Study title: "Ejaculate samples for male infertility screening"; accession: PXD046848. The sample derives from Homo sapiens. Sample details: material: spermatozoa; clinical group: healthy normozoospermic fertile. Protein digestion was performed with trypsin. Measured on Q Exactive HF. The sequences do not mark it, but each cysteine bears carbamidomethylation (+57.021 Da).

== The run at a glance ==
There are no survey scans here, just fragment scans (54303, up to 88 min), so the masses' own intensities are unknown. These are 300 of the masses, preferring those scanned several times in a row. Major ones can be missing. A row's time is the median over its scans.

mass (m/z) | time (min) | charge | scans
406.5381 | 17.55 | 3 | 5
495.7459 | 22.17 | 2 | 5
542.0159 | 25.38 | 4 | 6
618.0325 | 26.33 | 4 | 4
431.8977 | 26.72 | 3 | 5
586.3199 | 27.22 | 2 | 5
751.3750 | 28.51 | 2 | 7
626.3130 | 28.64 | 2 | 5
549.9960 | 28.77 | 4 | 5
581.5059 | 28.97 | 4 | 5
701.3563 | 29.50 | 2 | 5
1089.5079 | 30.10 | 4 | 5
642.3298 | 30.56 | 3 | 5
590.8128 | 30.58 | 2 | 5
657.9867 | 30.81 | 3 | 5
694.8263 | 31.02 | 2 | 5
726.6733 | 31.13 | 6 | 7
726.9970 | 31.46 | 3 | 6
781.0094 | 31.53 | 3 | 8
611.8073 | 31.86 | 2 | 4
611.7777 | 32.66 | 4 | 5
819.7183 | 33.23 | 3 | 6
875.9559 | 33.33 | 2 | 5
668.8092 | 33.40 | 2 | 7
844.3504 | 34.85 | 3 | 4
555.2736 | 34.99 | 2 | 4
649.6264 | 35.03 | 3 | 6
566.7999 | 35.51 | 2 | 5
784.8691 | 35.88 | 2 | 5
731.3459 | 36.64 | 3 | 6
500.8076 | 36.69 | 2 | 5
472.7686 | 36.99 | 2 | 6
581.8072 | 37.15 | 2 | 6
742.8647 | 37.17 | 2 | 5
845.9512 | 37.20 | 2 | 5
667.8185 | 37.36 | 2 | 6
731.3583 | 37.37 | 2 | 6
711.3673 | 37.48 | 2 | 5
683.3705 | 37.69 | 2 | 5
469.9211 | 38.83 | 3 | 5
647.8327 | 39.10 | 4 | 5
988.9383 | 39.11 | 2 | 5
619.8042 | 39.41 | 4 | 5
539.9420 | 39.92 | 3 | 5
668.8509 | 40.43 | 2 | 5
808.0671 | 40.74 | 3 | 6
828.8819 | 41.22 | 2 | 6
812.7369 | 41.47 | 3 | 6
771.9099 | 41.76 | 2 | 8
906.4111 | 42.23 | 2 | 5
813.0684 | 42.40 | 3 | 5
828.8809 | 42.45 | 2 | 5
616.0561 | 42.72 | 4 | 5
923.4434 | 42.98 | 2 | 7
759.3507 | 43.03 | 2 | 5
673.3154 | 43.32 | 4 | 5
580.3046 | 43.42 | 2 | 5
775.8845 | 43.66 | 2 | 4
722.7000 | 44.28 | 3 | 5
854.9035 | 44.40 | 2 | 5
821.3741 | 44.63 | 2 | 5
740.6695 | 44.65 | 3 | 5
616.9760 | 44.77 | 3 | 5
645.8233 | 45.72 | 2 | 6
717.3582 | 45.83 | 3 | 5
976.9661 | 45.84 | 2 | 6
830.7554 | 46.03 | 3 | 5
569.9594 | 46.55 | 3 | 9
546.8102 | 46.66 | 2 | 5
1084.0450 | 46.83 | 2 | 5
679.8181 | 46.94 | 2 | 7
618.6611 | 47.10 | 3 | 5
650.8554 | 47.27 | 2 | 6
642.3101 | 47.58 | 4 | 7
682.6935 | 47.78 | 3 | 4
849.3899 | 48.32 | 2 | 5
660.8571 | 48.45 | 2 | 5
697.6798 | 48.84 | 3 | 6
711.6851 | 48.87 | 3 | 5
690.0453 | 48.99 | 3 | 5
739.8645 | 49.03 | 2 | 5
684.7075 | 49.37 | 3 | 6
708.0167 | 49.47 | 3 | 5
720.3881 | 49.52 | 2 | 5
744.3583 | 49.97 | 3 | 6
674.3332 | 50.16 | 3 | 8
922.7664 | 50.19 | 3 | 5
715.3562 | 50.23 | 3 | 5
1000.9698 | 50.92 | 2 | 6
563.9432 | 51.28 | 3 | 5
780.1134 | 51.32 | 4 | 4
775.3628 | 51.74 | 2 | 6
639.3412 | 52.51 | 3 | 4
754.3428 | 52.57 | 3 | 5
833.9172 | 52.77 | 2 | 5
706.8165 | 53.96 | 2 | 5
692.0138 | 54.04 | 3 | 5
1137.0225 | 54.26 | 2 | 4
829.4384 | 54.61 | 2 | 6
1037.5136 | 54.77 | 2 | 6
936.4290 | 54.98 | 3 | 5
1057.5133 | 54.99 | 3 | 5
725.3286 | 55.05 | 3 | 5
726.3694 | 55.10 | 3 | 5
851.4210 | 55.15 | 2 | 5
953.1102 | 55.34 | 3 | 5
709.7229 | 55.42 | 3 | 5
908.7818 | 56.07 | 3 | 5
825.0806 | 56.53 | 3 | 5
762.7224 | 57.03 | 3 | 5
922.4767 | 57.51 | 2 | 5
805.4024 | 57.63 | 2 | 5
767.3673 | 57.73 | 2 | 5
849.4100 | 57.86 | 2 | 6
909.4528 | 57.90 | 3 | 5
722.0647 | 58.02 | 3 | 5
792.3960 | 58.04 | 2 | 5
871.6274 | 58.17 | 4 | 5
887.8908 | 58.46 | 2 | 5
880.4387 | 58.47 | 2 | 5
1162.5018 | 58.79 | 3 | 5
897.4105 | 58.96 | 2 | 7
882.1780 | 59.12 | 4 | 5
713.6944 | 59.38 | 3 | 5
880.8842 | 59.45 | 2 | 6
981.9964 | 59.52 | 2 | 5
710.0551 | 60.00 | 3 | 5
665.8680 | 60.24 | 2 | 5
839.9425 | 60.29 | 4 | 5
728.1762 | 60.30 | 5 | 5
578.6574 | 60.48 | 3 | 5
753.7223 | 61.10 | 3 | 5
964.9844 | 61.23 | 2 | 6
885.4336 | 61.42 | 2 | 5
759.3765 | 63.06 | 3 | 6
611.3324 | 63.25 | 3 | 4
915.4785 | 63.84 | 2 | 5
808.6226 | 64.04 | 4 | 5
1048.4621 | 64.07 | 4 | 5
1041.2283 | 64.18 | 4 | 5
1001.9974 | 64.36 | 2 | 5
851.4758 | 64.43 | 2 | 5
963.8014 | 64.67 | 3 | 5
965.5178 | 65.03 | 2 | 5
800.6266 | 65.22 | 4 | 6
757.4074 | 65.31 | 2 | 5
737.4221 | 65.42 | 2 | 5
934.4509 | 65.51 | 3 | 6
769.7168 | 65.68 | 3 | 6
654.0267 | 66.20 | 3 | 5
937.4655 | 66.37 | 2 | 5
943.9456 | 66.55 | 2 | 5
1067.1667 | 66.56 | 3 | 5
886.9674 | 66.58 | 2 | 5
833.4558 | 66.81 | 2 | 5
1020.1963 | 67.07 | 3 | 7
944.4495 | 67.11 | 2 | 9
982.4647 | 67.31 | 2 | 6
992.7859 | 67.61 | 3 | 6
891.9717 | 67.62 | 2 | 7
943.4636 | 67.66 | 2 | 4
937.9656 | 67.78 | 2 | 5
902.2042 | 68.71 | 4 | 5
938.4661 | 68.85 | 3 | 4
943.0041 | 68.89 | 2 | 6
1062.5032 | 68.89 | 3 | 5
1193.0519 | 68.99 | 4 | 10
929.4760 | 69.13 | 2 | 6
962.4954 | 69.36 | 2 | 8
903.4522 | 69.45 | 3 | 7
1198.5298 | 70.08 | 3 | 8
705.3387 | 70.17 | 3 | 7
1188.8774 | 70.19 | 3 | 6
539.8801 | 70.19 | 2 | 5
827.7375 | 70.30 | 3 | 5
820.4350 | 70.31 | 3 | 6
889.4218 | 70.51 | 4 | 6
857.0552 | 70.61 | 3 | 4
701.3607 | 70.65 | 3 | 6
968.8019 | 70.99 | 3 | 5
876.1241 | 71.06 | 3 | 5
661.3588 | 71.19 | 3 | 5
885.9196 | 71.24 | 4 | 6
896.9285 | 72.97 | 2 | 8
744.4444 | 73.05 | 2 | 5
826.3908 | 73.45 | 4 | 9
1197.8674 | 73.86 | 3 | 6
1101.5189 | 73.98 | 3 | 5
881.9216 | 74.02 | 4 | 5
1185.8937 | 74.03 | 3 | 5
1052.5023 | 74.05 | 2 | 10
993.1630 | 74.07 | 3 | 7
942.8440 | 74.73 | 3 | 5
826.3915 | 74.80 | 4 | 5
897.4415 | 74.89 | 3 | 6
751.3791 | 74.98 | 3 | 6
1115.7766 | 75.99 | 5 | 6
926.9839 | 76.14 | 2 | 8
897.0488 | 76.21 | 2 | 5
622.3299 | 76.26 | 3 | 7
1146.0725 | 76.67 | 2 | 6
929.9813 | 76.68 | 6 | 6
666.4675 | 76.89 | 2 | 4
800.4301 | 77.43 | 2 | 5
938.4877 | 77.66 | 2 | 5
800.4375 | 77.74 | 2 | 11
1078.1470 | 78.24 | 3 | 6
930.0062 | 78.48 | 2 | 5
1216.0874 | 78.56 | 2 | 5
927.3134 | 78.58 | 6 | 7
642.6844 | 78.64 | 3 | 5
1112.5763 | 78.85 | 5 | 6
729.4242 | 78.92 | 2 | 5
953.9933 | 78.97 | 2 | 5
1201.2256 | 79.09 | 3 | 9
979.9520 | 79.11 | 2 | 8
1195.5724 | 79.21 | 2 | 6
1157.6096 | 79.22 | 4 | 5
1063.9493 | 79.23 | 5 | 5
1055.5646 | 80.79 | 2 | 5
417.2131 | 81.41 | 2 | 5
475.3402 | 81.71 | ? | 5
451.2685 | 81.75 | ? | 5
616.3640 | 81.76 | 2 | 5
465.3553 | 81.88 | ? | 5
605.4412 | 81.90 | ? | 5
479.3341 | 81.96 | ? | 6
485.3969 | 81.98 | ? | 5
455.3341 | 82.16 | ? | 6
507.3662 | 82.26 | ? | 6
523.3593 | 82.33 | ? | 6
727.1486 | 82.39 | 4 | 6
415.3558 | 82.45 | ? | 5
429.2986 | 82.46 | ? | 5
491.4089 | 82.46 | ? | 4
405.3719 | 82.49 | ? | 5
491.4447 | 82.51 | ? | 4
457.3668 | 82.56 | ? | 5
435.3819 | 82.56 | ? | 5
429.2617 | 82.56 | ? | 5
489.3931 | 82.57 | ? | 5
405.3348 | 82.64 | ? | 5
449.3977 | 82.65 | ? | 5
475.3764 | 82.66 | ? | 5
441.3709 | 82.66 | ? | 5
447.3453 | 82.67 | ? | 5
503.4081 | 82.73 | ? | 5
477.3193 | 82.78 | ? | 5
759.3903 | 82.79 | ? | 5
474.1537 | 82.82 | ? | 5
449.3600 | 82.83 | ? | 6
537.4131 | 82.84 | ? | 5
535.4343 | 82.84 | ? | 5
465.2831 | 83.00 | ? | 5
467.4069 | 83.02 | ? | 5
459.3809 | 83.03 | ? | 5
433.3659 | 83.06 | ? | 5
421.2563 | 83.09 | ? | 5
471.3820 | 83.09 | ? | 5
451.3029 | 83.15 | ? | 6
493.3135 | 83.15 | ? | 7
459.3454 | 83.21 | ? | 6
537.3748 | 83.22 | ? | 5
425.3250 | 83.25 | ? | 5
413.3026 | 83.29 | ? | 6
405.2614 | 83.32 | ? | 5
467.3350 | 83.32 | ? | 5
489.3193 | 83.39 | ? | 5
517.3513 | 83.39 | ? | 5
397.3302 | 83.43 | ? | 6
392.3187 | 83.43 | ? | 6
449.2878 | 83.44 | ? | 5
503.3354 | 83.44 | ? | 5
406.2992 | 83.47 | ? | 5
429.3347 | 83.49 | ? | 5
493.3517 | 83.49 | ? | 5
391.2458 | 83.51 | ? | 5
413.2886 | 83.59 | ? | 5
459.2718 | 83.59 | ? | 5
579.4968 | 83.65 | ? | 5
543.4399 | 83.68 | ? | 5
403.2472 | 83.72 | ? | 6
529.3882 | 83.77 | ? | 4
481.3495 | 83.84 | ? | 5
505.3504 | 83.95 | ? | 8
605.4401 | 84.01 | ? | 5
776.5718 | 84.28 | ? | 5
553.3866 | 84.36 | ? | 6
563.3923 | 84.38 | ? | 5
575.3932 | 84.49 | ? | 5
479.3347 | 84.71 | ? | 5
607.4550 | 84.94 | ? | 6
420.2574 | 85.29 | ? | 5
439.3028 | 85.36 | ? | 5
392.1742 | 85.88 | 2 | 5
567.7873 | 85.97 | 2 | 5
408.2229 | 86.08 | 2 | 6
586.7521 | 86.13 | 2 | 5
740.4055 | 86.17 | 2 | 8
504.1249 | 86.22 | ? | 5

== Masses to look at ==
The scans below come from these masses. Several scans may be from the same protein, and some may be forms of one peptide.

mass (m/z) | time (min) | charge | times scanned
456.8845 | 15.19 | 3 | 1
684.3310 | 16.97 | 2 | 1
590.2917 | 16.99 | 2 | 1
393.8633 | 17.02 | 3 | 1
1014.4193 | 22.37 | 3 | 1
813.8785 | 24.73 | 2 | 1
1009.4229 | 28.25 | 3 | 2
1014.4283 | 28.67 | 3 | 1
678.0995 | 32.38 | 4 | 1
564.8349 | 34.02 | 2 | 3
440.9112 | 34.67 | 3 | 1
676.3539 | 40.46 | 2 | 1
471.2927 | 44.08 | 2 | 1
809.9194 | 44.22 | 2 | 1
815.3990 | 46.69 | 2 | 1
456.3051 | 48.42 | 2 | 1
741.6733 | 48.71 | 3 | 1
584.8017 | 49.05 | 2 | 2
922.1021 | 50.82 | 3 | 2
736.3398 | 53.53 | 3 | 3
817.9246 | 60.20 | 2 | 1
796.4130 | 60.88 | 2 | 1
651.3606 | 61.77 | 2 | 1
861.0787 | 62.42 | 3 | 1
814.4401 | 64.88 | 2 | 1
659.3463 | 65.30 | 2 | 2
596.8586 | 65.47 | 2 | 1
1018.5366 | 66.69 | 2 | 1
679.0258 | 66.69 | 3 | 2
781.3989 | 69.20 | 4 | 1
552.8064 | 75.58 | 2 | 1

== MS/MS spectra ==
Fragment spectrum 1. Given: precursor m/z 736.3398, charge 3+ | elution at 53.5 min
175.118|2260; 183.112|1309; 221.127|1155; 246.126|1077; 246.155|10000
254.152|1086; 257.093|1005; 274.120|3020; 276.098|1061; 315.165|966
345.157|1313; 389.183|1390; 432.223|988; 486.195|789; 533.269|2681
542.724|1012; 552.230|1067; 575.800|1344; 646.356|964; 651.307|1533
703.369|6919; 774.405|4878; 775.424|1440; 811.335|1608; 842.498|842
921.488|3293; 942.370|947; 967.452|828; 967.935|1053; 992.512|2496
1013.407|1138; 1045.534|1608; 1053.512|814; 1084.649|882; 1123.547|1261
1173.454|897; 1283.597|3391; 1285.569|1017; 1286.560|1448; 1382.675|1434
What each peak is: [(175.118, "y(1) +R"), (246.155, "y(2) +A"), (432.223, "y(4) +AD"), (533.269, "y(5) +T"), (646.356, "y(6) +L"), (703.369, "y(7) +G"), (774.405, "y(8) +A"), (921.488, "y(9) +F"), (992.512, "y(10) +A"), (1123.547, "y(11) +M"), (1283.597, "y(12) +C"), (1382.675, "y(13) +V"), (967.452, "y(18)^2+"), (274.120, "b(2) +IC"), (345.157, "b(3) +A"), (542.724, "b(9)^2+"), (315.165, "y(6)-17^2+"), (246.126, "a(2)")]
Rank 1: ICALDDHVCMAFAGLTADAR, confident
Protein: a variant or close relative of Proteasome subunit alpha-type 8 (PSMA8, Q8TAA3)

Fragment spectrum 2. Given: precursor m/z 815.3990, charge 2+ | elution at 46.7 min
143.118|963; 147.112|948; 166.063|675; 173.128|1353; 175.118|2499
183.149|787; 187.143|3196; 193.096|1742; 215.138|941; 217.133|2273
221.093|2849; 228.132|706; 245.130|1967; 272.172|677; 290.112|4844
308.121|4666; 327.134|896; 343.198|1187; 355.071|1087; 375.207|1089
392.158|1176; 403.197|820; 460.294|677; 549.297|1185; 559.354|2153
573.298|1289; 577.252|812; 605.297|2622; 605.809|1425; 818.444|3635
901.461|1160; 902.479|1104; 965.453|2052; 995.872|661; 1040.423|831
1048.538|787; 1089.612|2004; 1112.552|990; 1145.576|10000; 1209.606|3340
What each peak is: [(175.118, "y(1) +R"), (460.294, "y(4) +SVV"), (559.354, "y(5) +V"), (818.444, "y(8) +GSD"), (1112.552, "y(10) +FM(+15.99)"), (1209.606, "y(11) +P"), (605.297, "y(11)^2+"), (221.093, "b(2) +GY"), (308.121, "b(3) +S"), (1048.538, "y(10)-64"), (290.112, "b(3)-18"), (403.197, "b(4)-18"), (193.096, "a(2)"), (217.133, "internal-PF-28"), (245.130, "internal-PF")]
Rank 1: GYSIPFM(+15.99)GSDVSVVR, confident
Protein: Saccharopine dehydrogenase-like oxidoreductase (SCCPDH, Q8NBX0)

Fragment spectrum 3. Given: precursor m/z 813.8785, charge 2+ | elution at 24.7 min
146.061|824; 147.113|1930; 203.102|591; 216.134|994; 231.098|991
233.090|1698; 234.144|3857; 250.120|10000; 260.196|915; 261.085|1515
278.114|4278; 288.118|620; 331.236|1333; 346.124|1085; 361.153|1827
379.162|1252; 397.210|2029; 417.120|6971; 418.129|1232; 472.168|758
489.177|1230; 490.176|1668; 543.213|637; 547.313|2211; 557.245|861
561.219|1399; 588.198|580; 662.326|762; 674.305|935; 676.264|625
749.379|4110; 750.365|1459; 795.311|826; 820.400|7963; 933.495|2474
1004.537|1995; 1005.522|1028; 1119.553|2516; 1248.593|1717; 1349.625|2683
What each peak is: [(147.113, "y(1) +K"), (260.196, "y(2) +I"), (331.236, "y(3) +A"), (547.313, "y(5) +SE"), (662.326, "y(6) +D"), (749.379, "y(7) +S"), (820.400, "y(8) +A"), (933.495, "y(9) +I"), (1004.537, "y(10) +A"), (1119.553, "y(11) +D"), (1248.593, "y(12) +E"), (1349.625, "y(13) +T"), (278.114, "b(2) +NY"), (379.162, "b(3) +T"), (261.085, "b(2)-17"), (361.153, "b(3)-18"), (676.264, "b(6)-18"), (250.120, "a(2)"), (203.102, "internal-TE-28"), (231.098, "internal-TE"), (288.118, "internal-SEA"), (346.124, "internal-TED")]
Rank 1: NYTEDAIASDSEAIK, confident
Protein: Proteasome subunit alpha-type 8 (PSMA8, Q8TAA3)

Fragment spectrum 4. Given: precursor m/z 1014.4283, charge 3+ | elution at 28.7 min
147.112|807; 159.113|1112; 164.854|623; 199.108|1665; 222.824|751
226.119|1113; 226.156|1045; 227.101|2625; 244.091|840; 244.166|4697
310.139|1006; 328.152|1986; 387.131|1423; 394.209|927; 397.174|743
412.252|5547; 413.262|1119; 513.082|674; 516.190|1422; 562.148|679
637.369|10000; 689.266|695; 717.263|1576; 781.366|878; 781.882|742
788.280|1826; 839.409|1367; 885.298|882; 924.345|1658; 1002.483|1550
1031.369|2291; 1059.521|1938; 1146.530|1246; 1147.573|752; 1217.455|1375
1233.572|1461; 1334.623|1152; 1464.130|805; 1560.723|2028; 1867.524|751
What each peak is: [(147.112, "y(1) +K"), (244.166, "y(2) +P"), (412.252, "y(4) +PA"), (637.369, "y(6) +PQ"), (839.409, "y(8) +SD"), (1002.483, "y(9) +Y"), (1059.521, "y(10) +G"), (1146.530, "y(11) +S"), (1233.572, "y(12) +S"), (1334.623, "y(13) +T"), (1560.723, "y(15) +PE"), (226.156, "y(2)-18"), (159.113, "a(2)"), (199.108, "internal-PE-28"), (226.119, "internal-PQ"), (227.101, "internal-PE"), (244.091, "internal-NE"), (310.139, "internal-PET-18"), (328.152, "internal-PET"), (394.209, "internal-PQPA")]
Rank 1: SVPCDSNEANEM(+15.99)MPETSSGYSDPQPAPK, tentative; alternatively SVPCDSNEANEMM(+15.99)PETSSGYSDPQPAPK, tentative
Protein: Sperm protein associated with the nucleus on the X chromosome C (SPANXC, Q9NY87) (or a close relative)

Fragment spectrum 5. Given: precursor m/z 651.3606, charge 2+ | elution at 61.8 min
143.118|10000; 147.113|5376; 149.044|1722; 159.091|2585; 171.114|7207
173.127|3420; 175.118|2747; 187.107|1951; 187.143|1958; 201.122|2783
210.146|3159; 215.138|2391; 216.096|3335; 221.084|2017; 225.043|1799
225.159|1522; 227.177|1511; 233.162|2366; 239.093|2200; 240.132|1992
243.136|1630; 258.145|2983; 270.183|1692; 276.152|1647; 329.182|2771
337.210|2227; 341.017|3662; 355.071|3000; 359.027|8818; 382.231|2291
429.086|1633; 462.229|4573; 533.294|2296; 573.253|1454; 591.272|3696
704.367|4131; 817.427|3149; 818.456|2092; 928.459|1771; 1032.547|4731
What each peak is: [(147.113, "y(1) +K"), (276.152, "y(2) +E"), (462.229, "y(3) +W"), (591.272, "y(4) +E"), (704.367, "y(5) +L"), (1032.547, "y(8) +SQL"), (171.114, "b(2) +GL"), (270.183, "b(3) +V"), (258.145, "y(2)-18"), (928.459, "y(7)-17"), (143.118, "a(2)"), (187.107, "internal-VS"), (215.138, "internal-LE-28"), (216.096, "internal-SQ"), (227.177, "internal-LL"), (243.136, "internal-LE"), (329.182, "internal-SQL"), (159.091, "Imm-W")]
Rank 1: GLVSQLLEWEK, confident
Protein: Serine/threonine/tyrosine-interacting-like protein 1 (STYXL1, Q9Y6J8)

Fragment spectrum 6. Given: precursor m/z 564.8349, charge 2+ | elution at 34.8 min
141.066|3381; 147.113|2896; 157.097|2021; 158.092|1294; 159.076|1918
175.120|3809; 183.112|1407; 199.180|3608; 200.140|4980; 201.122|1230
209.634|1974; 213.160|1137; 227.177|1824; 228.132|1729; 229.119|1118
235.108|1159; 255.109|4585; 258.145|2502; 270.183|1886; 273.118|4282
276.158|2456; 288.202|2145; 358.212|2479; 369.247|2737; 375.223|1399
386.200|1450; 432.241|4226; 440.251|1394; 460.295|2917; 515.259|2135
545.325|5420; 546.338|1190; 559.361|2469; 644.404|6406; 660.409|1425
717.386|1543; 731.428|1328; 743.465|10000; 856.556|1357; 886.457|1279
What each peak is: [(147.113, "y(1) +K"), (276.158, "y(2) +E"), (375.223, "y(3) +V"), (432.241, "y(4) +G"), (545.325, "y(5) +L"), (644.404, "y(6) +V"), (743.465, "y(7) +V"), (856.556, "y(8) +I"), (159.076, "b(2) +GT"), (273.118, "b(3) +N"), (386.200, "b(4) +I"), (258.145, "y(2)-18"), (141.066, "b(2)-18"), (255.109, "b(3)-18"), (157.097, "internal-GV"), (200.140, "internal-NI-28"), (201.122, "internal-VE-28"), (213.160, "internal-IV"), (228.132, "internal-NI"), (229.119, "internal-VE"), (270.183, "internal-VLG"), (369.247, "internal-VVLG")]
Rank 1: GTNIVVLGVEK, confident
Protein: Proteasome subunit alpha-type 8 (PSMA8, Q8TAA3)

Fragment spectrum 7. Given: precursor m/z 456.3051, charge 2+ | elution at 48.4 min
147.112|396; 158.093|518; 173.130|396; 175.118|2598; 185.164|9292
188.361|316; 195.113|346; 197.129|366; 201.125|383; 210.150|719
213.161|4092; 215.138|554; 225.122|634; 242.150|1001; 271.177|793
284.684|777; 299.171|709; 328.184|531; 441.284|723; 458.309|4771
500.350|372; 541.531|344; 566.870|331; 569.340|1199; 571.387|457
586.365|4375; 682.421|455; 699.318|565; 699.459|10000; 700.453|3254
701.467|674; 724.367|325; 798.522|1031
What each peak is: [(175.118, "y(1) +R"), (458.309, "y(4) +GLL"), (586.365, "y(5) +Q"), (699.459, "y(6) +L"), (798.522, "y(7) +V"), (213.161, "b(2) +LV"), (158.093, "y(1)-17"), (271.177, "y(2)-17"), (441.284, "y(4)-17"), (569.340, "y(5)-17"), (682.421, "y(6)-17"), (185.164, "a(2)"), (242.150, "internal-LQ"), (299.171, "internal-LQG")]
Rank 1: LVLQGLLR, confident
Protein: V-type proton ATPase subunit E 2 (ATP6V1E2, Q96A05)

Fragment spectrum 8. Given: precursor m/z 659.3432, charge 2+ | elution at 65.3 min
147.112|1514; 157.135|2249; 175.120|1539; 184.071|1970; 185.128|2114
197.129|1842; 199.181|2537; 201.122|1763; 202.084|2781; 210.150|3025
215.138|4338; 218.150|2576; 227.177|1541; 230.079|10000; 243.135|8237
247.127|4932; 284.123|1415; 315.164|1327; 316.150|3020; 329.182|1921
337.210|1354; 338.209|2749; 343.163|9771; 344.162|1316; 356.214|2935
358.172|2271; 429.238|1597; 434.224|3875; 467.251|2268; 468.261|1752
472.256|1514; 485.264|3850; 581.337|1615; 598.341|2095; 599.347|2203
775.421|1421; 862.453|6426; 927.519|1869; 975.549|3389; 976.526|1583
What each peak is: [(147.112, "y(1) +K"), (218.150, "y(2) +A"), (434.224, "y(4) +SE"), (775.421, "y(7) +DLL"), (862.453, "y(8) +S"), (975.549, "y(9) +I"), (230.079, "b(2) +ND"), (343.163, "b(3) +L"), (201.122, "y(2)-17"), (329.182, "y(3)-18"), (202.084, "a(2)"), (315.164, "a(3)"), (199.181, "internal-LI-28"), (227.177, "internal-LI"), (316.150, "internal-ISD"), (429.238, "internal-DLIS")]
Rank 1: NDLISDLLSEAK, fairly confident
Protein: V-type proton ATPase subunit E 2 (ATP6V1E2, Q96A05)

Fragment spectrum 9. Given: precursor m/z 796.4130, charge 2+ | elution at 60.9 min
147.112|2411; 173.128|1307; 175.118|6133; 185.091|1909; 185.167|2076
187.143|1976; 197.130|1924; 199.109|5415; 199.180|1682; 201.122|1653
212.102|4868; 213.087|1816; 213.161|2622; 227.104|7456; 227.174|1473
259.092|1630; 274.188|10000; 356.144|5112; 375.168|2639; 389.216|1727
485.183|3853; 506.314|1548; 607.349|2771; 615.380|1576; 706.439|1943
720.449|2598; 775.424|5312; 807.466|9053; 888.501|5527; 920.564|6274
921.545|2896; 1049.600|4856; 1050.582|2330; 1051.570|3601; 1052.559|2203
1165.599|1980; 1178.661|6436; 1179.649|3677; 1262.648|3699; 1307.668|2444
What each peak is: [(175.118, "y(1) +R"), (274.188, "y(2) +V"), (389.216, "y(3) +D"), (615.380, "y(5) +LL"), (775.424, "y(6) +C"), (888.501, "y(7) +L"), (1051.570, "y(8) +Y"), (1165.599, "y(9) +N"), (1262.648, "y(10) +P"), (197.130, "b(2)-18"), (187.143, "a(2)"), (375.168, "internal-PNY")]
Rank 1: LTDPNYLCLLDVR, confident
Protein: Serine/threonine/tyrosine-interacting-like protein 1 (STYXL1, Q9Y6J8)

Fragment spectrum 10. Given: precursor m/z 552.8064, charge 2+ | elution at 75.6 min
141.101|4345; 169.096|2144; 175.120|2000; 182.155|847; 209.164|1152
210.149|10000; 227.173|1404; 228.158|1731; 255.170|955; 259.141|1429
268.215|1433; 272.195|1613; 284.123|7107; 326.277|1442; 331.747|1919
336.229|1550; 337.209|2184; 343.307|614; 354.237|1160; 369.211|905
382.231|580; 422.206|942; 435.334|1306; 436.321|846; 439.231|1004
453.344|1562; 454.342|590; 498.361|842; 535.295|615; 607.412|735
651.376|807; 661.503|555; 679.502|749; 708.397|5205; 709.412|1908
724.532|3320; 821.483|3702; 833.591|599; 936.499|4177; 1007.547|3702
What each peak is: [(175.120, "y(1) +R"), (439.231, "y(3) +YT"), (651.376, "y(5) +VI"), (708.397, "y(6) +G"), (821.483, "y(7) +L"), (936.499, "y(8) +D"), (1007.547, "y(9) +A"), (169.096, "b(2) +PA"), (284.123, "b(3) +D"), (259.141, "y(2)-17"), (422.206, "y(3)-17"), (535.295, "b(6)-18"), (141.101, "a(2)")]
Rank 1: PADLGVIYTR, confident
Protein: Saccharopine dehydrogenase-like oxidoreductase (SCCPDH, Q8NBX0)

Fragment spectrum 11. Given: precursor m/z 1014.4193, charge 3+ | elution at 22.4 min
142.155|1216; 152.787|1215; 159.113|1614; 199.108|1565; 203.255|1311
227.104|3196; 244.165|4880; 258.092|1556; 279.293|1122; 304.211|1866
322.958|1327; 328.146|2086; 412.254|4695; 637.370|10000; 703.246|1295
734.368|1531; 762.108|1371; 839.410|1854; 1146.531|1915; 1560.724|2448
What each peak is: [(244.165, "y(2) +PK"), (412.254, "y(4) +PA"), (637.370, "y(6) +PQ"), (839.410, "y(8) +SD"), (1146.531, "y(11) +SGY"), (1560.724, "y(15)"), (159.113, "a(2)"), (199.108, "internal-PE-28"), (227.104, "internal-PE"), (258.092, "internal-PC")]
Rank 1: SVPCDSNEANEM(+15.99)MPETSSGYSDPQPAPK, doubtful; alternatively SVPCDSNEANEMM(+15.99)PETSSGYSDPQPAPK, doubtful
Protein: Sperm protein associated with the nucleus on the X chromosome C (SPANXC, Q9NY87) (or a close relative), if the peptide is right

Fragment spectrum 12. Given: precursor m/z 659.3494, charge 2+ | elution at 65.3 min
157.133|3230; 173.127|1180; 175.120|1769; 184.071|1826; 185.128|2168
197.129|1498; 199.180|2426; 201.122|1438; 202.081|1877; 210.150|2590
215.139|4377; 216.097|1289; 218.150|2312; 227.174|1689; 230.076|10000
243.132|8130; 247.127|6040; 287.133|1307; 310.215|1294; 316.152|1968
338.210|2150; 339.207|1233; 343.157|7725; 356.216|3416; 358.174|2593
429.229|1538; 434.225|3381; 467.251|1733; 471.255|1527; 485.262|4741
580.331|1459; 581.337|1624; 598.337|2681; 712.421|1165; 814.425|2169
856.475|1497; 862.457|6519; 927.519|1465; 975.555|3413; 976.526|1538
Same precursor as scan 8 and at about the same time. Recurring here: scan 8's b(2), b(3), y(2), y(4) and y(8).
What each peak is: [(218.150, "y(2) +AK"), (434.225, "y(4) +SE"), (862.457, "y(8)"), (230.076, "b(2) +ND"), (343.157, "b(3) +L"), (201.122, "y(2)-17"), (202.081, "a(2)"), (316.152, "internal-ISD")]
Rank 1: NDLISDLLSEAK, fairly confident
Protein: V-type proton ATPase subunit E 2 (ATP6V1E2, Q96A05)

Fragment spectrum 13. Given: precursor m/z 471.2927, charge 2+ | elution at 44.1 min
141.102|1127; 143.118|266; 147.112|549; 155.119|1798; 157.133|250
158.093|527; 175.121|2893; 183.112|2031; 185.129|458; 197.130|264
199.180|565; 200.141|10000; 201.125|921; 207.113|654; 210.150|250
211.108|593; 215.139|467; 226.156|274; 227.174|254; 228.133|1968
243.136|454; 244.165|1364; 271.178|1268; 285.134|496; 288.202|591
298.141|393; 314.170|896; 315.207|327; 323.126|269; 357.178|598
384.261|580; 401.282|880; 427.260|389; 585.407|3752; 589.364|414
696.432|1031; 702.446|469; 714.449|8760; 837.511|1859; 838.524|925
What each peak is: [(175.121, "y(1) +R"), (288.202, "y(2) +I"), (401.282, "y(3) +I"), (585.407, "y(5) +LA"), (714.449, "y(6) +E"), (228.133, "b(2) +NI"), (357.178, "b(3) +E"), (158.093, "y(1)-17"), (271.178, "y(2)-17"), (384.261, "y(3)-17"), (696.432, "y(6)-18"), (211.108, "b(2)-17"), (200.141, "a(2)"), (157.133, "internal-LA-28"), (185.129, "internal-LA"), (199.180, "internal-II-28"), (227.174, "internal-II"), (314.170, "internal-ELA")]
Rank 1: NIELAIIR, confident
Protein: Proteasome subunit alpha-type 8 (PSMA8, Q8TAA3)

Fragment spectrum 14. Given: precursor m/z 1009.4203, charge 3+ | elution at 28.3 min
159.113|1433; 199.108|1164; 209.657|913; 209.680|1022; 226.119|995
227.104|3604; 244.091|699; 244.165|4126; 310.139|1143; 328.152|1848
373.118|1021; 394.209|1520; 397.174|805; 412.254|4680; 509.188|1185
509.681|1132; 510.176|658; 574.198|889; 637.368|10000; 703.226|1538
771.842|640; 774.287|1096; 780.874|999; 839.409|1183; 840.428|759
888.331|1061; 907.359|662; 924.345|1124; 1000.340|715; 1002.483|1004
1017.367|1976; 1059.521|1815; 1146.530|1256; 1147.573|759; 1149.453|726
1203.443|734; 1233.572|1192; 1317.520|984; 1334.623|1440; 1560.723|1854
What each peak is: [(244.165, "y(2) +PK"), (412.254, "y(4) +PA"), (637.368, "y(6) +PQ"), (839.409, "y(8) +SD"), (1002.483, "y(9) +Y"), (1059.521, "y(10) +G"), (1146.530, "y(11) +S"), (1233.572, "y(12) +S"), (1334.623, "y(13) +T"), (1560.723, "y(15) +PE"), (780.874, "y(15)^2+"), (1203.443, "b(11)"), (771.842, "y(15)-18^2+"), (159.113, "a(2)"), (199.108, "internal-PE-28"), (226.119, "internal-PQ"), (227.104, "internal-PE"), (244.091, "internal-NE"), (310.139, "internal-PET-18"), (328.152, "internal-PET"), (373.118, "internal-PCD"), (394.209, "internal-PQPA")]
Rank 1: SVPCDSNEANEMMPETSSGYSDPQPAPK picked at isotope +1, leaning; alternatively SVPCDSNEAN(+0.98)EMMPETSSGYSDPQPAPK, doubtful
Protein: Sperm protein associated with the nucleus on the X chromosome C (SPANXC, Q9NY87) (or a close relative)

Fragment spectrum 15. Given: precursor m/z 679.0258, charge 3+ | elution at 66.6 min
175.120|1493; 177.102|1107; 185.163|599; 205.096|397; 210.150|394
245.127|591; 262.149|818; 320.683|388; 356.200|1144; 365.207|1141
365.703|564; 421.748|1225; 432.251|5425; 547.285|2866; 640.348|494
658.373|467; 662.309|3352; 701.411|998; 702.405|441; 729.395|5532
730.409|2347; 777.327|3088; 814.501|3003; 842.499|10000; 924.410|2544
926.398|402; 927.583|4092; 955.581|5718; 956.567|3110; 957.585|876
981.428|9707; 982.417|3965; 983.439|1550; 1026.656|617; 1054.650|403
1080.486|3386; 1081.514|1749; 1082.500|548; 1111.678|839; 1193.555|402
What each peak is: [(175.120, "y(1) +R"), (262.149, "y(2) +S"), (432.251, "y(4) +GI"), (547.285, "y(5) +D"), (662.309, "y(6) +D"), (777.327, "y(7) +D"), (924.410, "y(8) +F"), (981.428, "y(9) +G"), (1080.486, "y(10) +V"), (658.373, "b(6)"), (729.395, "b(7) +A"), (365.207, "b(7)^2+"), (842.499, "b(8) +L"), (421.748, "b(8)^2+"), (955.581, "b(9) +I"), (1054.650, "b(10) +V"), (1111.678, "b(11) +G"), (245.127, "y(2)-17"), (640.348, "b(6)-18"), (320.683, "b(6)-18^2+"), (356.200, "b(7)-18^2+"), (701.411, "a(7)"), (814.501, "a(8)"), (927.583, "a(9)"), (1026.656, "a(10)"), (177.102, "internal-FG-28"), (205.096, "internal-FG")]
Rank 1: RPFGISALIVGFDDDGISR, confident
Protein: Proteasome subunit alpha-type 8 (PSMA8, Q8TAA3)

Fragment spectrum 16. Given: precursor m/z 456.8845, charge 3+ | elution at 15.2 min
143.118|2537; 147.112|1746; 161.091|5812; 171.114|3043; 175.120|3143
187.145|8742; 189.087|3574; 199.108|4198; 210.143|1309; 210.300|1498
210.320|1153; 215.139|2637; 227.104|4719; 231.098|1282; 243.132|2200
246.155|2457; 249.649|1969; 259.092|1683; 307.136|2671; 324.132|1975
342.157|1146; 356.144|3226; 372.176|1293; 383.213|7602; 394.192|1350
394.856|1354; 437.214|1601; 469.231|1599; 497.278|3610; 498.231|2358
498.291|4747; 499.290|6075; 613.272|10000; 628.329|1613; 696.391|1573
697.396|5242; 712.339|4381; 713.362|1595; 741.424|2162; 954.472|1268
What each peak is: [(175.120, "y(1) +R"), (246.155, "y(2) +A"), (383.213, "y(3) +H"), (613.272, "y(5) +N(+0.98)D"), (307.136, "y(5)^2+"), (712.339, "y(6) +V"), (954.472, "y(8) +EL"), (394.192, "y(10)^3+ +PE"), (189.087, "b(2) +TS"), (469.231, "y(8)-17^2+"), (161.091, "a(2)"), (324.132, "internal-DHA"), (356.144, "internal-PEE"), (372.176, "internal-EEL")]
Rank 1: TSPEELVN(+0.98)DHAR, fairly confident
Protein: Sperm protein associated with the nucleus on the X chromosome C (SPANXC, Q9NY87) (or a close relative)

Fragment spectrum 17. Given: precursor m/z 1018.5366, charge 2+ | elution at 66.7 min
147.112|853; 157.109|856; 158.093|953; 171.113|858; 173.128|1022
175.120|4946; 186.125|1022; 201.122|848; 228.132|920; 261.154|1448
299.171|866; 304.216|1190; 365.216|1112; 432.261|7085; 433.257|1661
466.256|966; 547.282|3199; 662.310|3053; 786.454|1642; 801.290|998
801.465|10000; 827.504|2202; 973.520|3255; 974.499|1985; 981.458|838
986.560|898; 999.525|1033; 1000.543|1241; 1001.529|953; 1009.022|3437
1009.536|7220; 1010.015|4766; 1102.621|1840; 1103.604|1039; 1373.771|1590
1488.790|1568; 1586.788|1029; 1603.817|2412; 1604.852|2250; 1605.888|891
What each peak is: [(175.120, "y(1) +R"), (432.261, "y(4) +GIS"), (547.282, "y(5) +D"), (662.310, "y(6) +D"), (1373.771, "b(13)"), (1488.790, "b(14) +D"), (1603.817, "b(15) +D"), (157.109, "y(1)-18"), (158.093, "y(1)-17"), (1586.788, "b(15)-17"), (1009.022, "parent-18^2+"), (1009.536, "parent-17^2+"), (171.113, "internal-GI"), (173.128, "internal-IS-28"), (201.122, "internal-IS")]
Rank 1: RPFGISALIVGFDDDGISR picked at isotope +1, tentative
Protein: Proteasome subunit alpha-type 8 (PSMA8, Q8TAA3), if the peptide is right

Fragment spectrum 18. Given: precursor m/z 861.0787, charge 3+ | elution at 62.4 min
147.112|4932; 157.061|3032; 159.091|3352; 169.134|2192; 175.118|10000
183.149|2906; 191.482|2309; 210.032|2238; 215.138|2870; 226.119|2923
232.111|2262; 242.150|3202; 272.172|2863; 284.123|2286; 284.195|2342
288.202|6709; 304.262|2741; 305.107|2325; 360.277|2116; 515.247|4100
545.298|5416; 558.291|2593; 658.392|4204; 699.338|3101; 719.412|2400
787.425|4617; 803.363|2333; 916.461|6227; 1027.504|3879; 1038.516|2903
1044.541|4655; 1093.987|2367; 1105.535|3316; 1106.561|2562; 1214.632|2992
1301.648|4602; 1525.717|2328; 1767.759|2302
What each peak is: [(175.118, "y(1) +R"), (288.202, "y(2) +L"), (545.298, "y(4) +QE"), (658.392, "y(5) +L"), (787.425, "y(6) +E"), (916.461, "y(7) +E"), (1044.541, "y(8) +Q"), (1214.632, "y(10) +GL"), (1301.648, "y(11) +S"), (1027.504, "y(8)-17"), (1038.516, "y(19)-18^2+"), (157.061, "b(2)-18"), (242.150, "internal-LQ"), (284.195, "internal-LGL")]
Rank 1: SSEPSGSLGLSDYSGLQEELQELR, fairly confident
Protein: Coiled-coil domain-containing protein 136 (CCDC136, Q96JN2)

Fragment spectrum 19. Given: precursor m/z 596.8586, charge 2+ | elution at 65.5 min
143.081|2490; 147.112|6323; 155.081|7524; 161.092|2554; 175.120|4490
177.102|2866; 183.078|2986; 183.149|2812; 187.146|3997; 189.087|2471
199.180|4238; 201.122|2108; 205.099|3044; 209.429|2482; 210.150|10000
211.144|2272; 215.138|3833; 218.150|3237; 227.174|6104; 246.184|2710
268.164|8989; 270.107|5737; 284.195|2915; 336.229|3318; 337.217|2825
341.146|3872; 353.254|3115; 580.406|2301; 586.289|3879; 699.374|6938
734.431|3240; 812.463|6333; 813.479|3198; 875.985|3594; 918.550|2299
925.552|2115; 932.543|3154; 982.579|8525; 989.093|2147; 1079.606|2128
What each peak is: [(175.120, "y(1) +R"), (586.289, "y(4) +YTF"), (699.374, "y(5) +L"), (812.463, "y(6) +I"), (925.552, "y(7) +L"), (982.579, "y(8) +G"), (1079.606, "y(9) +P"), (211.144, "b(2) +LP"), (268.164, "b(3) +G"), (183.149, "a(2)"), (284.195, "internal-GLI")]
Rank 1: LPGLILYTFR, confident
Protein: Mechanosensitive cation channel TMEM63A (TMEM63A, O94886)

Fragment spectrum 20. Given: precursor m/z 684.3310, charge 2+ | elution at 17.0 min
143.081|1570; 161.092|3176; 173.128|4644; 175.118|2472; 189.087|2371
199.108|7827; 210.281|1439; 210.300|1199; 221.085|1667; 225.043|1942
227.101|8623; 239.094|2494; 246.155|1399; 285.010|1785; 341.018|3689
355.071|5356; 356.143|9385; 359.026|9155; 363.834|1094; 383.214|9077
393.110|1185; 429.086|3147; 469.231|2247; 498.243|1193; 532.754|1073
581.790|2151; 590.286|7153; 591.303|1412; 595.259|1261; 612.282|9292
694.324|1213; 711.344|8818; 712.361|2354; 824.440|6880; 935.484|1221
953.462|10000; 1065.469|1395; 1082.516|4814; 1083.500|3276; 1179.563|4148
Relative to scan 16, the neutral mass is about 0.98 Da lighter. The peaks in common include scan 16's b(2), y(1), y(2) and y(3). Shifted by that mass: that scan's y(5) to 612.282, y(6) to 711.344.
What each peak is: [(175.118, "y(1) +R"), (246.155, "y(2) +A"), (383.214, "y(3) +H"), (498.243, "y(4) +D"), (612.282, "y(5) +N"), (711.344, "y(6) +V"), (824.440, "y(7) +L"), (953.462, "y(8) +E"), (1082.516, "y(9) +E"), (1179.563, "y(10) +P"), (590.286, "y(10)^2+"), (189.087, "b(2) +TS"), (595.259, "y(5)-17"), (694.324, "y(6)-17"), (935.484, "y(8)-18"), (532.754, "y(9)-18^2+"), (581.790, "y(10)-17^2+"), (161.092, "a(2)"), (199.108, "internal-PE-28"), (227.101, "internal-PE"), (356.143, "internal-PEE")]
Rank 1: TSPEELVNDHAR, confident
Protein: Sperm protein associated with the nucleus on the X chromosome C (SPANXC, Q9NY87) (or a close relative)

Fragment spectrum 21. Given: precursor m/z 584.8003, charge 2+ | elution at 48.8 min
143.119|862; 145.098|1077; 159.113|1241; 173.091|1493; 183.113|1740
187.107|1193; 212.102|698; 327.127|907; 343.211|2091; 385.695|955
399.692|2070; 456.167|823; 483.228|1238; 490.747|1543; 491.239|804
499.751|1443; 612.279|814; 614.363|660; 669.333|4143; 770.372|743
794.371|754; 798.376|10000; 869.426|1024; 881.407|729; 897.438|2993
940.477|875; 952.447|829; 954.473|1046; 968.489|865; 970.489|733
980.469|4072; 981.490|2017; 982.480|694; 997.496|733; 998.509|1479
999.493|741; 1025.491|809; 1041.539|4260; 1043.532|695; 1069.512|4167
What each peak is: [(669.333, "y(5)"), (968.489, "y(8) +EAV"), (881.407, "b(8)"), (183.113, "b(2)-18")]
Rank 1: SIEAVHEDIR, tentative
Protein: Thymidylate kinase (DTYMK, P23919), if the peptide is right

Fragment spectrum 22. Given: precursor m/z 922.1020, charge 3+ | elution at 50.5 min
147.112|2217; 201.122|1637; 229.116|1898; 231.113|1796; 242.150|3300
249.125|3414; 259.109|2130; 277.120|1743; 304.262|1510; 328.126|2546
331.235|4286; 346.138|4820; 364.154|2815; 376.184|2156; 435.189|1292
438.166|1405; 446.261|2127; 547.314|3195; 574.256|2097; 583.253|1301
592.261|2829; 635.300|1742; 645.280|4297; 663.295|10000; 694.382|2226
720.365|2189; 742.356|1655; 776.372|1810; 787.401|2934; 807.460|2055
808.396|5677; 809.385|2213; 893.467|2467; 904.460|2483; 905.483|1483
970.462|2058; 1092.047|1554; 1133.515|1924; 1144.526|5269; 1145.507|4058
What each peak is: -
Rank 1: unknown

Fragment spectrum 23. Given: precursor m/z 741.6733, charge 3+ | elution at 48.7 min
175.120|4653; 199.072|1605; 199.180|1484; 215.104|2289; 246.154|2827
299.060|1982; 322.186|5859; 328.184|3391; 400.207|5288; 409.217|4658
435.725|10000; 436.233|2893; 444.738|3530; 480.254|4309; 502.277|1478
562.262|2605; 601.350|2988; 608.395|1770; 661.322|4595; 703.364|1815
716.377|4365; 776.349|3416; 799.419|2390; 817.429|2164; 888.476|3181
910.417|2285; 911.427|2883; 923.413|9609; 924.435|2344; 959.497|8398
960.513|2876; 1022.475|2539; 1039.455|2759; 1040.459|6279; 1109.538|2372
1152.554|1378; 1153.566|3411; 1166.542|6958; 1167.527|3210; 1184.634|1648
Relative to scan 1, the neutral mass is about 16.00 Da heavier. The peaks in common include that scan's y(1), y(2) and y(7).
What each peak is: [(175.120, "y(1) +R"), (246.154, "y(2) +A"), (703.364, "y(7)"), (924.435, "b(8)")]
Rank 1: ICALDDHVCM(+15.99)AFAGLTADAR, tentative
Protein: a variant or close relative of Proteasome subunit alpha-type 8 (PSMA8, Q8TAA3), if the peptide is right

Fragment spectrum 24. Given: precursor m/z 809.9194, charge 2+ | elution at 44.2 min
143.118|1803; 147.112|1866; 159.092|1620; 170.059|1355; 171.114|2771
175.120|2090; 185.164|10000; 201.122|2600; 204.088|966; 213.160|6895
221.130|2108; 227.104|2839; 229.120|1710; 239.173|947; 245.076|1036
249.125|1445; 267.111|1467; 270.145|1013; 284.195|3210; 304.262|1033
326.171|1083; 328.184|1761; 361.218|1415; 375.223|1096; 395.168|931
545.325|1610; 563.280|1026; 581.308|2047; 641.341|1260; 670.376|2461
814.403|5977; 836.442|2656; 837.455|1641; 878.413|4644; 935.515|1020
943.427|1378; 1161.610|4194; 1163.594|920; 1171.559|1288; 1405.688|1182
What each peak is: [(147.112, "y(1) +K"), (375.223, "y(3) +LD"), (545.325, "y(5) +GL"), (836.442, "y(7) +YQ"), (935.515, "y(8) +V"), (1161.610, "y(10) +PE"), (581.308, "y(10)^2+"), (1405.688, "y(12) +ED"), (213.160, "b(2) +IV"), (185.164, "a(2)"), (284.195, "internal-GLL"), (326.171, "internal-PEV")]
Rank 1: IVEDPEVYQGLLDK picked at isotope +1, confident
Protein: V-type proton ATPase subunit E 2 (ATP6V1E2, Q96A05)

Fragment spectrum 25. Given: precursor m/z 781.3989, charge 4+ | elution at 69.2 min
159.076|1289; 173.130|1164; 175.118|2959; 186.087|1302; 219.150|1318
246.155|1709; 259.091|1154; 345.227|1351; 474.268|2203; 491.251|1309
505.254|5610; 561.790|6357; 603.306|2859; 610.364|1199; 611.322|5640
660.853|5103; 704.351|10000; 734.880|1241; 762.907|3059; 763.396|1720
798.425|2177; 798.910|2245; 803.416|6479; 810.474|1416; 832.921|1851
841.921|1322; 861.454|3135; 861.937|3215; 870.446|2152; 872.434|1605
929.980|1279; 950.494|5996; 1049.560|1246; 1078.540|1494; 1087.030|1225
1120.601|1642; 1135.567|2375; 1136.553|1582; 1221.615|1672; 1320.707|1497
What each peak is: [(175.118, "y(1) +R"), (246.155, "y(2) +A"), (345.227, "y(3) +V"), (474.268, "y(4) +E"), (603.306, "y(5) +E"), (704.351, "y(6) +T"), (803.416, "y(7) +V"), (950.494, "y(8) +F"), (1078.540, "y(9) +Q"), (1135.567, "y(10) +G"), (872.434, "b(7)"), (505.254, "b(8)^2+ +H"), (561.790, "b(9)^2+ +L"), (1221.615, "b(10) +V"), (611.322, "b(10)^2+"), (1320.707, "b(11) +V"), (660.853, "b(11)^2+"), (762.907, "b(13)^2+ +FG"), (798.425, "b(14)^2+ +A"), (841.921, "b(15)^2+ +S"), (870.446, "b(16)^2+ +G"), (1087.030, "b(20)^2+"), (832.921, "b(15)-18^2+"), (861.454, "b(16)-18^2+"), (861.937, "b(16)-17^2+"), (159.076, "internal-AS"), (186.087, "internal-GQ"), (259.091, "internal-EE")]
Rank 1: (+42.01)-ATEQRPFHLVVFGASGFTGQFVTEEVAR, confident
Protein: Saccharopine dehydrogenase-like oxidoreductase (SCCPDH, Q8NBX0)

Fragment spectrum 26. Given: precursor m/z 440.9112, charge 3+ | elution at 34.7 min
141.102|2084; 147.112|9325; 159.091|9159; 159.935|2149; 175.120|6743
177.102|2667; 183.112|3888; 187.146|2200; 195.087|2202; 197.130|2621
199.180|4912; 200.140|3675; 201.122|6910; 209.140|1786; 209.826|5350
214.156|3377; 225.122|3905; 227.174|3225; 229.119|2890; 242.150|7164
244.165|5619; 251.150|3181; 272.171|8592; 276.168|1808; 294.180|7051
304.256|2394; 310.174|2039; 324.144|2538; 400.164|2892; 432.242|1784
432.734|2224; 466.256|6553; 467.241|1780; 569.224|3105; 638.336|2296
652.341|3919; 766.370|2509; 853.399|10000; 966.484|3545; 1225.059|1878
What each peak is: [(175.120, "y(1) +R"), (272.171, "y(2) +P"), (466.256, "y(4) +GH"), (652.341, "y(5) +W"), (766.370, "y(6) +N"), (853.399, "y(7) +S"), (966.484, "y(8) +L"), (242.150, "b(2) +IQ"), (225.122, "b(2)-17"), (214.156, "a(2)"), (183.112, "internal-LS-18"), (195.087, "internal-GH"), (199.180, "internal-IL-28"), (201.122, "internal-LS"), (227.174, "internal-IL"), (159.091, "Imm-W")]
Rank 1: IQILSNWGHPR, confident
Protein: Sperm-associated antigen 4 protein (SPAG4, Q9NPE6)

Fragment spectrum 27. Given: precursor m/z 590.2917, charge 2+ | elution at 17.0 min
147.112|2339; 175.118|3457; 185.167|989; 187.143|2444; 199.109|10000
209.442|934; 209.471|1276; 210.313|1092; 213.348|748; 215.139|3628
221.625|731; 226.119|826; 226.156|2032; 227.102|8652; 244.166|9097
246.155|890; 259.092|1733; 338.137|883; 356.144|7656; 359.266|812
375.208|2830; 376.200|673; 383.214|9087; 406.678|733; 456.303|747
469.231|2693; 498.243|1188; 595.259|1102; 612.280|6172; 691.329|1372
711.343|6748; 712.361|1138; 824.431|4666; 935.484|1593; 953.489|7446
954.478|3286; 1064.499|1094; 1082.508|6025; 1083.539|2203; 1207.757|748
Compared with scan 20, this peptide measures about 188.08 Da lighter. Shared peaks include that scan's y(1), y(2), y(3), y(4), y(5), y(6), y(7) and y(9).
What each peak is: [(175.118, "y(1) +R"), (246.155, "y(2) +A"), (383.214, "y(3) +H"), (498.243, "y(4) +D"), (612.280, "y(5) +N"), (711.343, "y(6) +V"), (824.431, "y(7) +L"), (953.489, "y(8) +E"), (1082.508, "y(9) +E"), (227.102, "b(2) +PE"), (356.144, "b(3) +E"), (469.231, "b(4) +L"), (595.259, "y(5)-17"), (935.484, "y(8)-18"), (1064.499, "y(9)-18"), (338.137, "b(3)-18"), (199.109, "a(2)"), (259.092, "internal-EE")]
Rank 1: PEELVNDHAR, confident
Protein: Sperm protein associated with the nucleus on the X chromosome C (SPANXC, Q9NY87) (or a close relative)

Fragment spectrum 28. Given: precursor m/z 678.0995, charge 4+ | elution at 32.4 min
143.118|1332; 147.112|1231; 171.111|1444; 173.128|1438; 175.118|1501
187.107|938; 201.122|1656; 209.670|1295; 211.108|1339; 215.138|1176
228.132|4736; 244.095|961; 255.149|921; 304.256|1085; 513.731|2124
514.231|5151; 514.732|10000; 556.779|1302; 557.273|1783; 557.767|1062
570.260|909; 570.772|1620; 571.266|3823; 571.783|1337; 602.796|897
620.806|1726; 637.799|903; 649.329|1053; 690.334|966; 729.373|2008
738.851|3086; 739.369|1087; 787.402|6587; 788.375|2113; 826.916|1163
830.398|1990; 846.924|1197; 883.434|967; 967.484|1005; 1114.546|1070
What each peak is: [(175.118, "y(1) +R"), (729.373, "y(8)"), (830.398, "y(9) +T"), (967.484, "y(10) +H"), (690.334, "y(14)^2+"), (738.851, "y(15)^2+ +P"), (787.402, "y(16)^2+ +P"), (228.132, "b(2) +VQ"), (255.149, "y(2)-17"), (846.924, "y(17)-18^2+"), (211.108, "b(2)-17")]
Rank 1: VQLSDITLQHPPPSVEHTGGANSAPR picked at isotope +1, fairly confident
Protein: Sperm-associated antigen 4 protein (SPAG4, Q9NPE6)

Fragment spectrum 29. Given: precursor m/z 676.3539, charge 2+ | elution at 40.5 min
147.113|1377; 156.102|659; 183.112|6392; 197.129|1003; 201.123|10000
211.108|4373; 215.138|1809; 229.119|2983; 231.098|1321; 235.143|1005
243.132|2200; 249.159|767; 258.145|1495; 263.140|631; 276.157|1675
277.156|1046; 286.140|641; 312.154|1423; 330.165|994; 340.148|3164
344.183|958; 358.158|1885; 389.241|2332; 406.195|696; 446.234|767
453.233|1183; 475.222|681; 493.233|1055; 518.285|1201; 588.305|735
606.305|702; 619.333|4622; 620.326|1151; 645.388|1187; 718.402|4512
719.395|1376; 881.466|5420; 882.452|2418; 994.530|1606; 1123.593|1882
What each peak is: [(147.113, "y(1) +K"), (276.157, "y(2) +E"), (389.241, "y(3) +I"), (518.285, "y(4) +E"), (619.333, "y(5) +T"), (718.402, "y(6) +V"), (881.466, "y(7) +Y"), (1123.593, "y(9) +EL"), (229.119, "b(2) +EV"), (358.158, "b(3) +E"), (258.145, "y(2)-18"), (211.108, "b(2)-18"), (340.148, "b(3)-18"), (453.233, "b(4)-18"), (201.123, "a(2)"), (330.165, "a(3)"), (231.098, "internal-TE"), (235.143, "internal-YV-28"), (249.159, "internal-LY-28"), (263.140, "internal-YV"), (277.156, "internal-LY"), (344.183, "internal-TEI"), (493.233, "internal-YVTE")]
Rank 1: EVELYVTEIEK, confident
Protein: Proteasome subunit alpha-type 8 (PSMA8, Q8TAA3)

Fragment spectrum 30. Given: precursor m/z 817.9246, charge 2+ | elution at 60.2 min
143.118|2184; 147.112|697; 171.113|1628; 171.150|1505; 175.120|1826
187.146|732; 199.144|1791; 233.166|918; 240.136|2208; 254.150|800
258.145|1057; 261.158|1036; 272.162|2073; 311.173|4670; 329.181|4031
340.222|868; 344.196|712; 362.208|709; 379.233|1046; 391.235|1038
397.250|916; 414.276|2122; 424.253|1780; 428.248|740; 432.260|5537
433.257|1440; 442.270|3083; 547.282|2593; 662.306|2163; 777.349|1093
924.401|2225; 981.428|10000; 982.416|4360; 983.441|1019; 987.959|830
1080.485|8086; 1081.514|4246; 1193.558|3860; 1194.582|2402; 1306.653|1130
Against scan 15, this peptide measures about 400.22 Da lighter. The peaks in common include scan 15's y(1), y(4), y(5), y(6), y(8), y(9) and y(10). Shifted by that mass: that scan's b(6) to 258.145 (b(3) here), b(7) to 329.181 (b(4) here), b(8) to 442.270 (b(5) here).
What each peak is: [(175.120, "y(1) +R"), (432.260, "y(4) +GIS"), (547.282, "y(5) +D"), (662.306, "y(6) +D"), (777.349, "y(7) +D"), (924.401, "y(8) +F"), (981.428, "y(9) +G"), (1080.485, "y(10) +V"), (1193.558, "y(11) +I"), (1306.653, "y(12) +L"), (171.113, "b(2) +GI"), (258.145, "b(3) +S"), (329.181, "b(4) +A"), (442.270, "b(5) +L"), (240.136, "b(3)-18"), (311.173, "b(4)-18"), (424.253, "b(5)-18"), (143.118, "a(2)"), (254.150, "internal-ISA-18"), (272.162, "internal-ISA")]
Rank 1: GISALIVGFDDDGISR, confident
Protein: Proteasome subunit alpha-type 8 (PSMA8, Q8TAA3)

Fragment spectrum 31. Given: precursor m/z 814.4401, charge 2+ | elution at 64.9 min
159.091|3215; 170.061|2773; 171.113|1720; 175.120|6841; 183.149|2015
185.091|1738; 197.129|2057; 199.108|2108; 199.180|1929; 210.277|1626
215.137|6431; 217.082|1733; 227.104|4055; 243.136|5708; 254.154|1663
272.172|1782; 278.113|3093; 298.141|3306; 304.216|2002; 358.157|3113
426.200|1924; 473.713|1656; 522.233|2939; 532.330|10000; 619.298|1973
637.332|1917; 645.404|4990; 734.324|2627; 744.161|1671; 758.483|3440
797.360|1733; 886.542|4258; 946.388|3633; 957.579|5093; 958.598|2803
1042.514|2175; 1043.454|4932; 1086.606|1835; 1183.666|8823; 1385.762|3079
What each peak is: [(175.120, "y(1) +R"), (532.330, "y(4) +PFL"), (645.404, "y(5) +L"), (758.483, "y(6) +I"), (886.542, "y(7) +Q"), (957.579, "y(8) +A"), (1086.606, "y(9) +E"), (1183.666, "y(10) +P"), (1385.762, "y(12) +DS"), (243.136, "b(2) +IE"), (358.157, "b(3) +D"), (215.137, "a(2)"), (185.091, "internal-SP")]
Rank 1: IEDSPEAQILPFLR, confident
Protein: Serine/threonine/tyrosine-interacting-like protein 1 (STYXL1, Q9Y6J8)

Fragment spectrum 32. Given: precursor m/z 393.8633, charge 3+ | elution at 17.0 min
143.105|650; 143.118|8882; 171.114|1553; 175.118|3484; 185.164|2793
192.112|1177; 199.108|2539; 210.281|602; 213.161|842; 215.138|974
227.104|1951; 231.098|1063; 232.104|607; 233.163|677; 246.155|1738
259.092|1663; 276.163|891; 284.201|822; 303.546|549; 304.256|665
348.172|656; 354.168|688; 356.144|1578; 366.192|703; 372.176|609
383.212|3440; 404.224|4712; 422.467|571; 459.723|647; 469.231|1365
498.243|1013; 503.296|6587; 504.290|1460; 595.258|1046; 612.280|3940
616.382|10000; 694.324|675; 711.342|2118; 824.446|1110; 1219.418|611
Same neutral mass as scan 27, in a different charge state and at about the same time. Shared peaks include that scan's b(4), y(1), y(2), y(3), y(4), y(5), y(6) and y(7).
What each peak is: [(175.118, "y(1) +R"), (246.155, "y(2) +A"), (383.212, "y(3) +H"), (192.112, "y(3)^2+"), (498.243, "y(4) +D"), (612.280, "y(5) +N"), (711.342, "y(6) +V"), (824.446, "y(7) +L"), (227.104, "b(2) +PE"), (356.144, "b(3) +E"), (469.231, "b(4) +L"), (366.192, "y(3)-17"), (595.258, "y(5)-17"), (694.324, "y(6)-17"), (199.108, "a(2)"), (372.176, "internal-EEL")]
Rank 1: PEELVNDHAR, confident
Protein: Sperm protein associated with the nucleus on the X chromosome C (SPANXC, Q9NY87) (or a close relative)

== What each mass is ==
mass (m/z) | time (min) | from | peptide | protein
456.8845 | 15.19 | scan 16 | TSPEELVN(+0.98)DHAR | SPANXC (or a close relative)
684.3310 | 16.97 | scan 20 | TSPEELVNDHAR | SPANXC (or a close relative)
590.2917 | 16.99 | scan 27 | PEELVNDHAR | SPANXC (or a close relative)
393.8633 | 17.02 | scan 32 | PEELVNDHAR | SPANXC (or a close relative)
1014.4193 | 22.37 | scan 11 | SVPCDSNEANEM(+15.99)MPETSSGYSDPQPAPK (only a guess) | SPANXC (or a close relative), if the peptide is right
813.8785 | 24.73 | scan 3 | NYTEDAIASDSEAIK | PSMA8
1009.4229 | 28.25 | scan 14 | SVPCDSNEANEMMPETSSGYSDPQPAPK picked at isotope +1 (uncertain) | SPANXC (or a close relative)
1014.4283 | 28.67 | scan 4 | SVPCDSNEANEM(+15.99)MPETSSGYSDPQPAPK (site uncertain) | SPANXC (or a close relative)
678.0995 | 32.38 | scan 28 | VQLSDITLQHPPPSVEHTGGANSAPR picked at isotope +1 | SPAG4
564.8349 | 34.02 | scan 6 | GTNIVVLGVEK | PSMA8
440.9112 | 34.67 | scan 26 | IQILSNWGHPR | SPAG4
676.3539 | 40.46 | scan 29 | EVELYVTEIEK | PSMA8
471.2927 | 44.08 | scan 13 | NIELAIIR | PSMA8
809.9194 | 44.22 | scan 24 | IVEDPEVYQGLLDK picked at isotope +1 | ATP6V1E2
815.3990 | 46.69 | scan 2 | GYSIPFM(+15.99)GSDVSVVR | SCCPDH
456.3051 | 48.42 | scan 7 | LVLQGLLR | ATP6V1E2
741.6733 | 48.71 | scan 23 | ICALDDHVCM(+15.99)AFAGLTADAR (uncertain) | a variant or close relative of PSMA8, if the peptide is right
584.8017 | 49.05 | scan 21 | SIEAVHEDIR (only a guess) | DTYMK, if the peptide is right
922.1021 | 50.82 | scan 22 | unassigned | -
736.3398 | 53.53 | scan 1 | ICALDDHVCMAFAGLTADAR | a variant or close relative of PSMA8
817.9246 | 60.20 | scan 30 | GISALIVGFDDDGISR | PSMA8
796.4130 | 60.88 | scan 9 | LTDPNYLCLLDVR | STYXL1
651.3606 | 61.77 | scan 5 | GLVSQLLEWEK | STYXL1
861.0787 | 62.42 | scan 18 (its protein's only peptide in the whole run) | SSEPSGSLGLSDYSGLQEELQELR | CCDC136 (rests on one peptide)
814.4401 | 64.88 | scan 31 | IEDSPEAQILPFLR | STYXL1
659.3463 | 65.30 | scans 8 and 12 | NDLISDLLSEAK | ATP6V1E2
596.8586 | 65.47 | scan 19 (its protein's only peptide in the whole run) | LPGLILYTFR | TMEM63A (rests on one peptide)
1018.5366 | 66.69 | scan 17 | RPFGISALIVGFDDDGISR picked at isotope +1 (uncertain) | PSMA8, if the peptide is right
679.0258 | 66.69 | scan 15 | RPFGISALIVGFDDDGISR | PSMA8
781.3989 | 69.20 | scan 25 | (+42.01)-ATEQRPFHLVVFGASGFTGQFVTEEVAR | SCCPDH
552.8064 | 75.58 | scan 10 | PADLGVIYTR | SCCPDH

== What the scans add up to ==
- Scans 1, 3, 6, 13, 15, 29 and 30: 7 peptides of Proteasome subunit alpha-type 8 (PSMA8, Q8TAA3) or of its close relatives. Scans 17 and 23 may belong here too.
- Scans 2, 10 and 25: 3 peptides of Saccharopine dehydrogenase-like oxidoreductase (SCCPDH, Q8NBX0). These scans cover residues 2-29, 158-167 and 243-257 of its 429 residues.
- Scans 4, 14, 16, 20, 27 and 32: 3 peptides of Sperm protein associated with the nucleus on the X chromosome C (SPANXC, Q9NY87). These scans cover residues 13-40 and 62-73 of its 97 residues. Each could also come from a close relative. Scan 11 may belong here too.
- Scans 5, 9 and 31: 3 peptides of Serine/threonine/tyrosine-interacting-like protein 1 (STYXL1, Q9Y6J8). These scans cover residues 25-37, 213-226 and 288-298 of its 313 residues.
- Scans 7, 8, 12 and 24: 3 peptides of V-type proton ATPase subunit E 2 (ATP6V1E2, Q96A05). These scans cover residues 88-99 and 105-126 of its 226 residues.
- Scans 26 and 28: 2 peptides of Sperm-associated antigen 4 protein (SPAG4, Q9NPE6). These scans cover residues 329-354 and 401-411 of its 437 residues.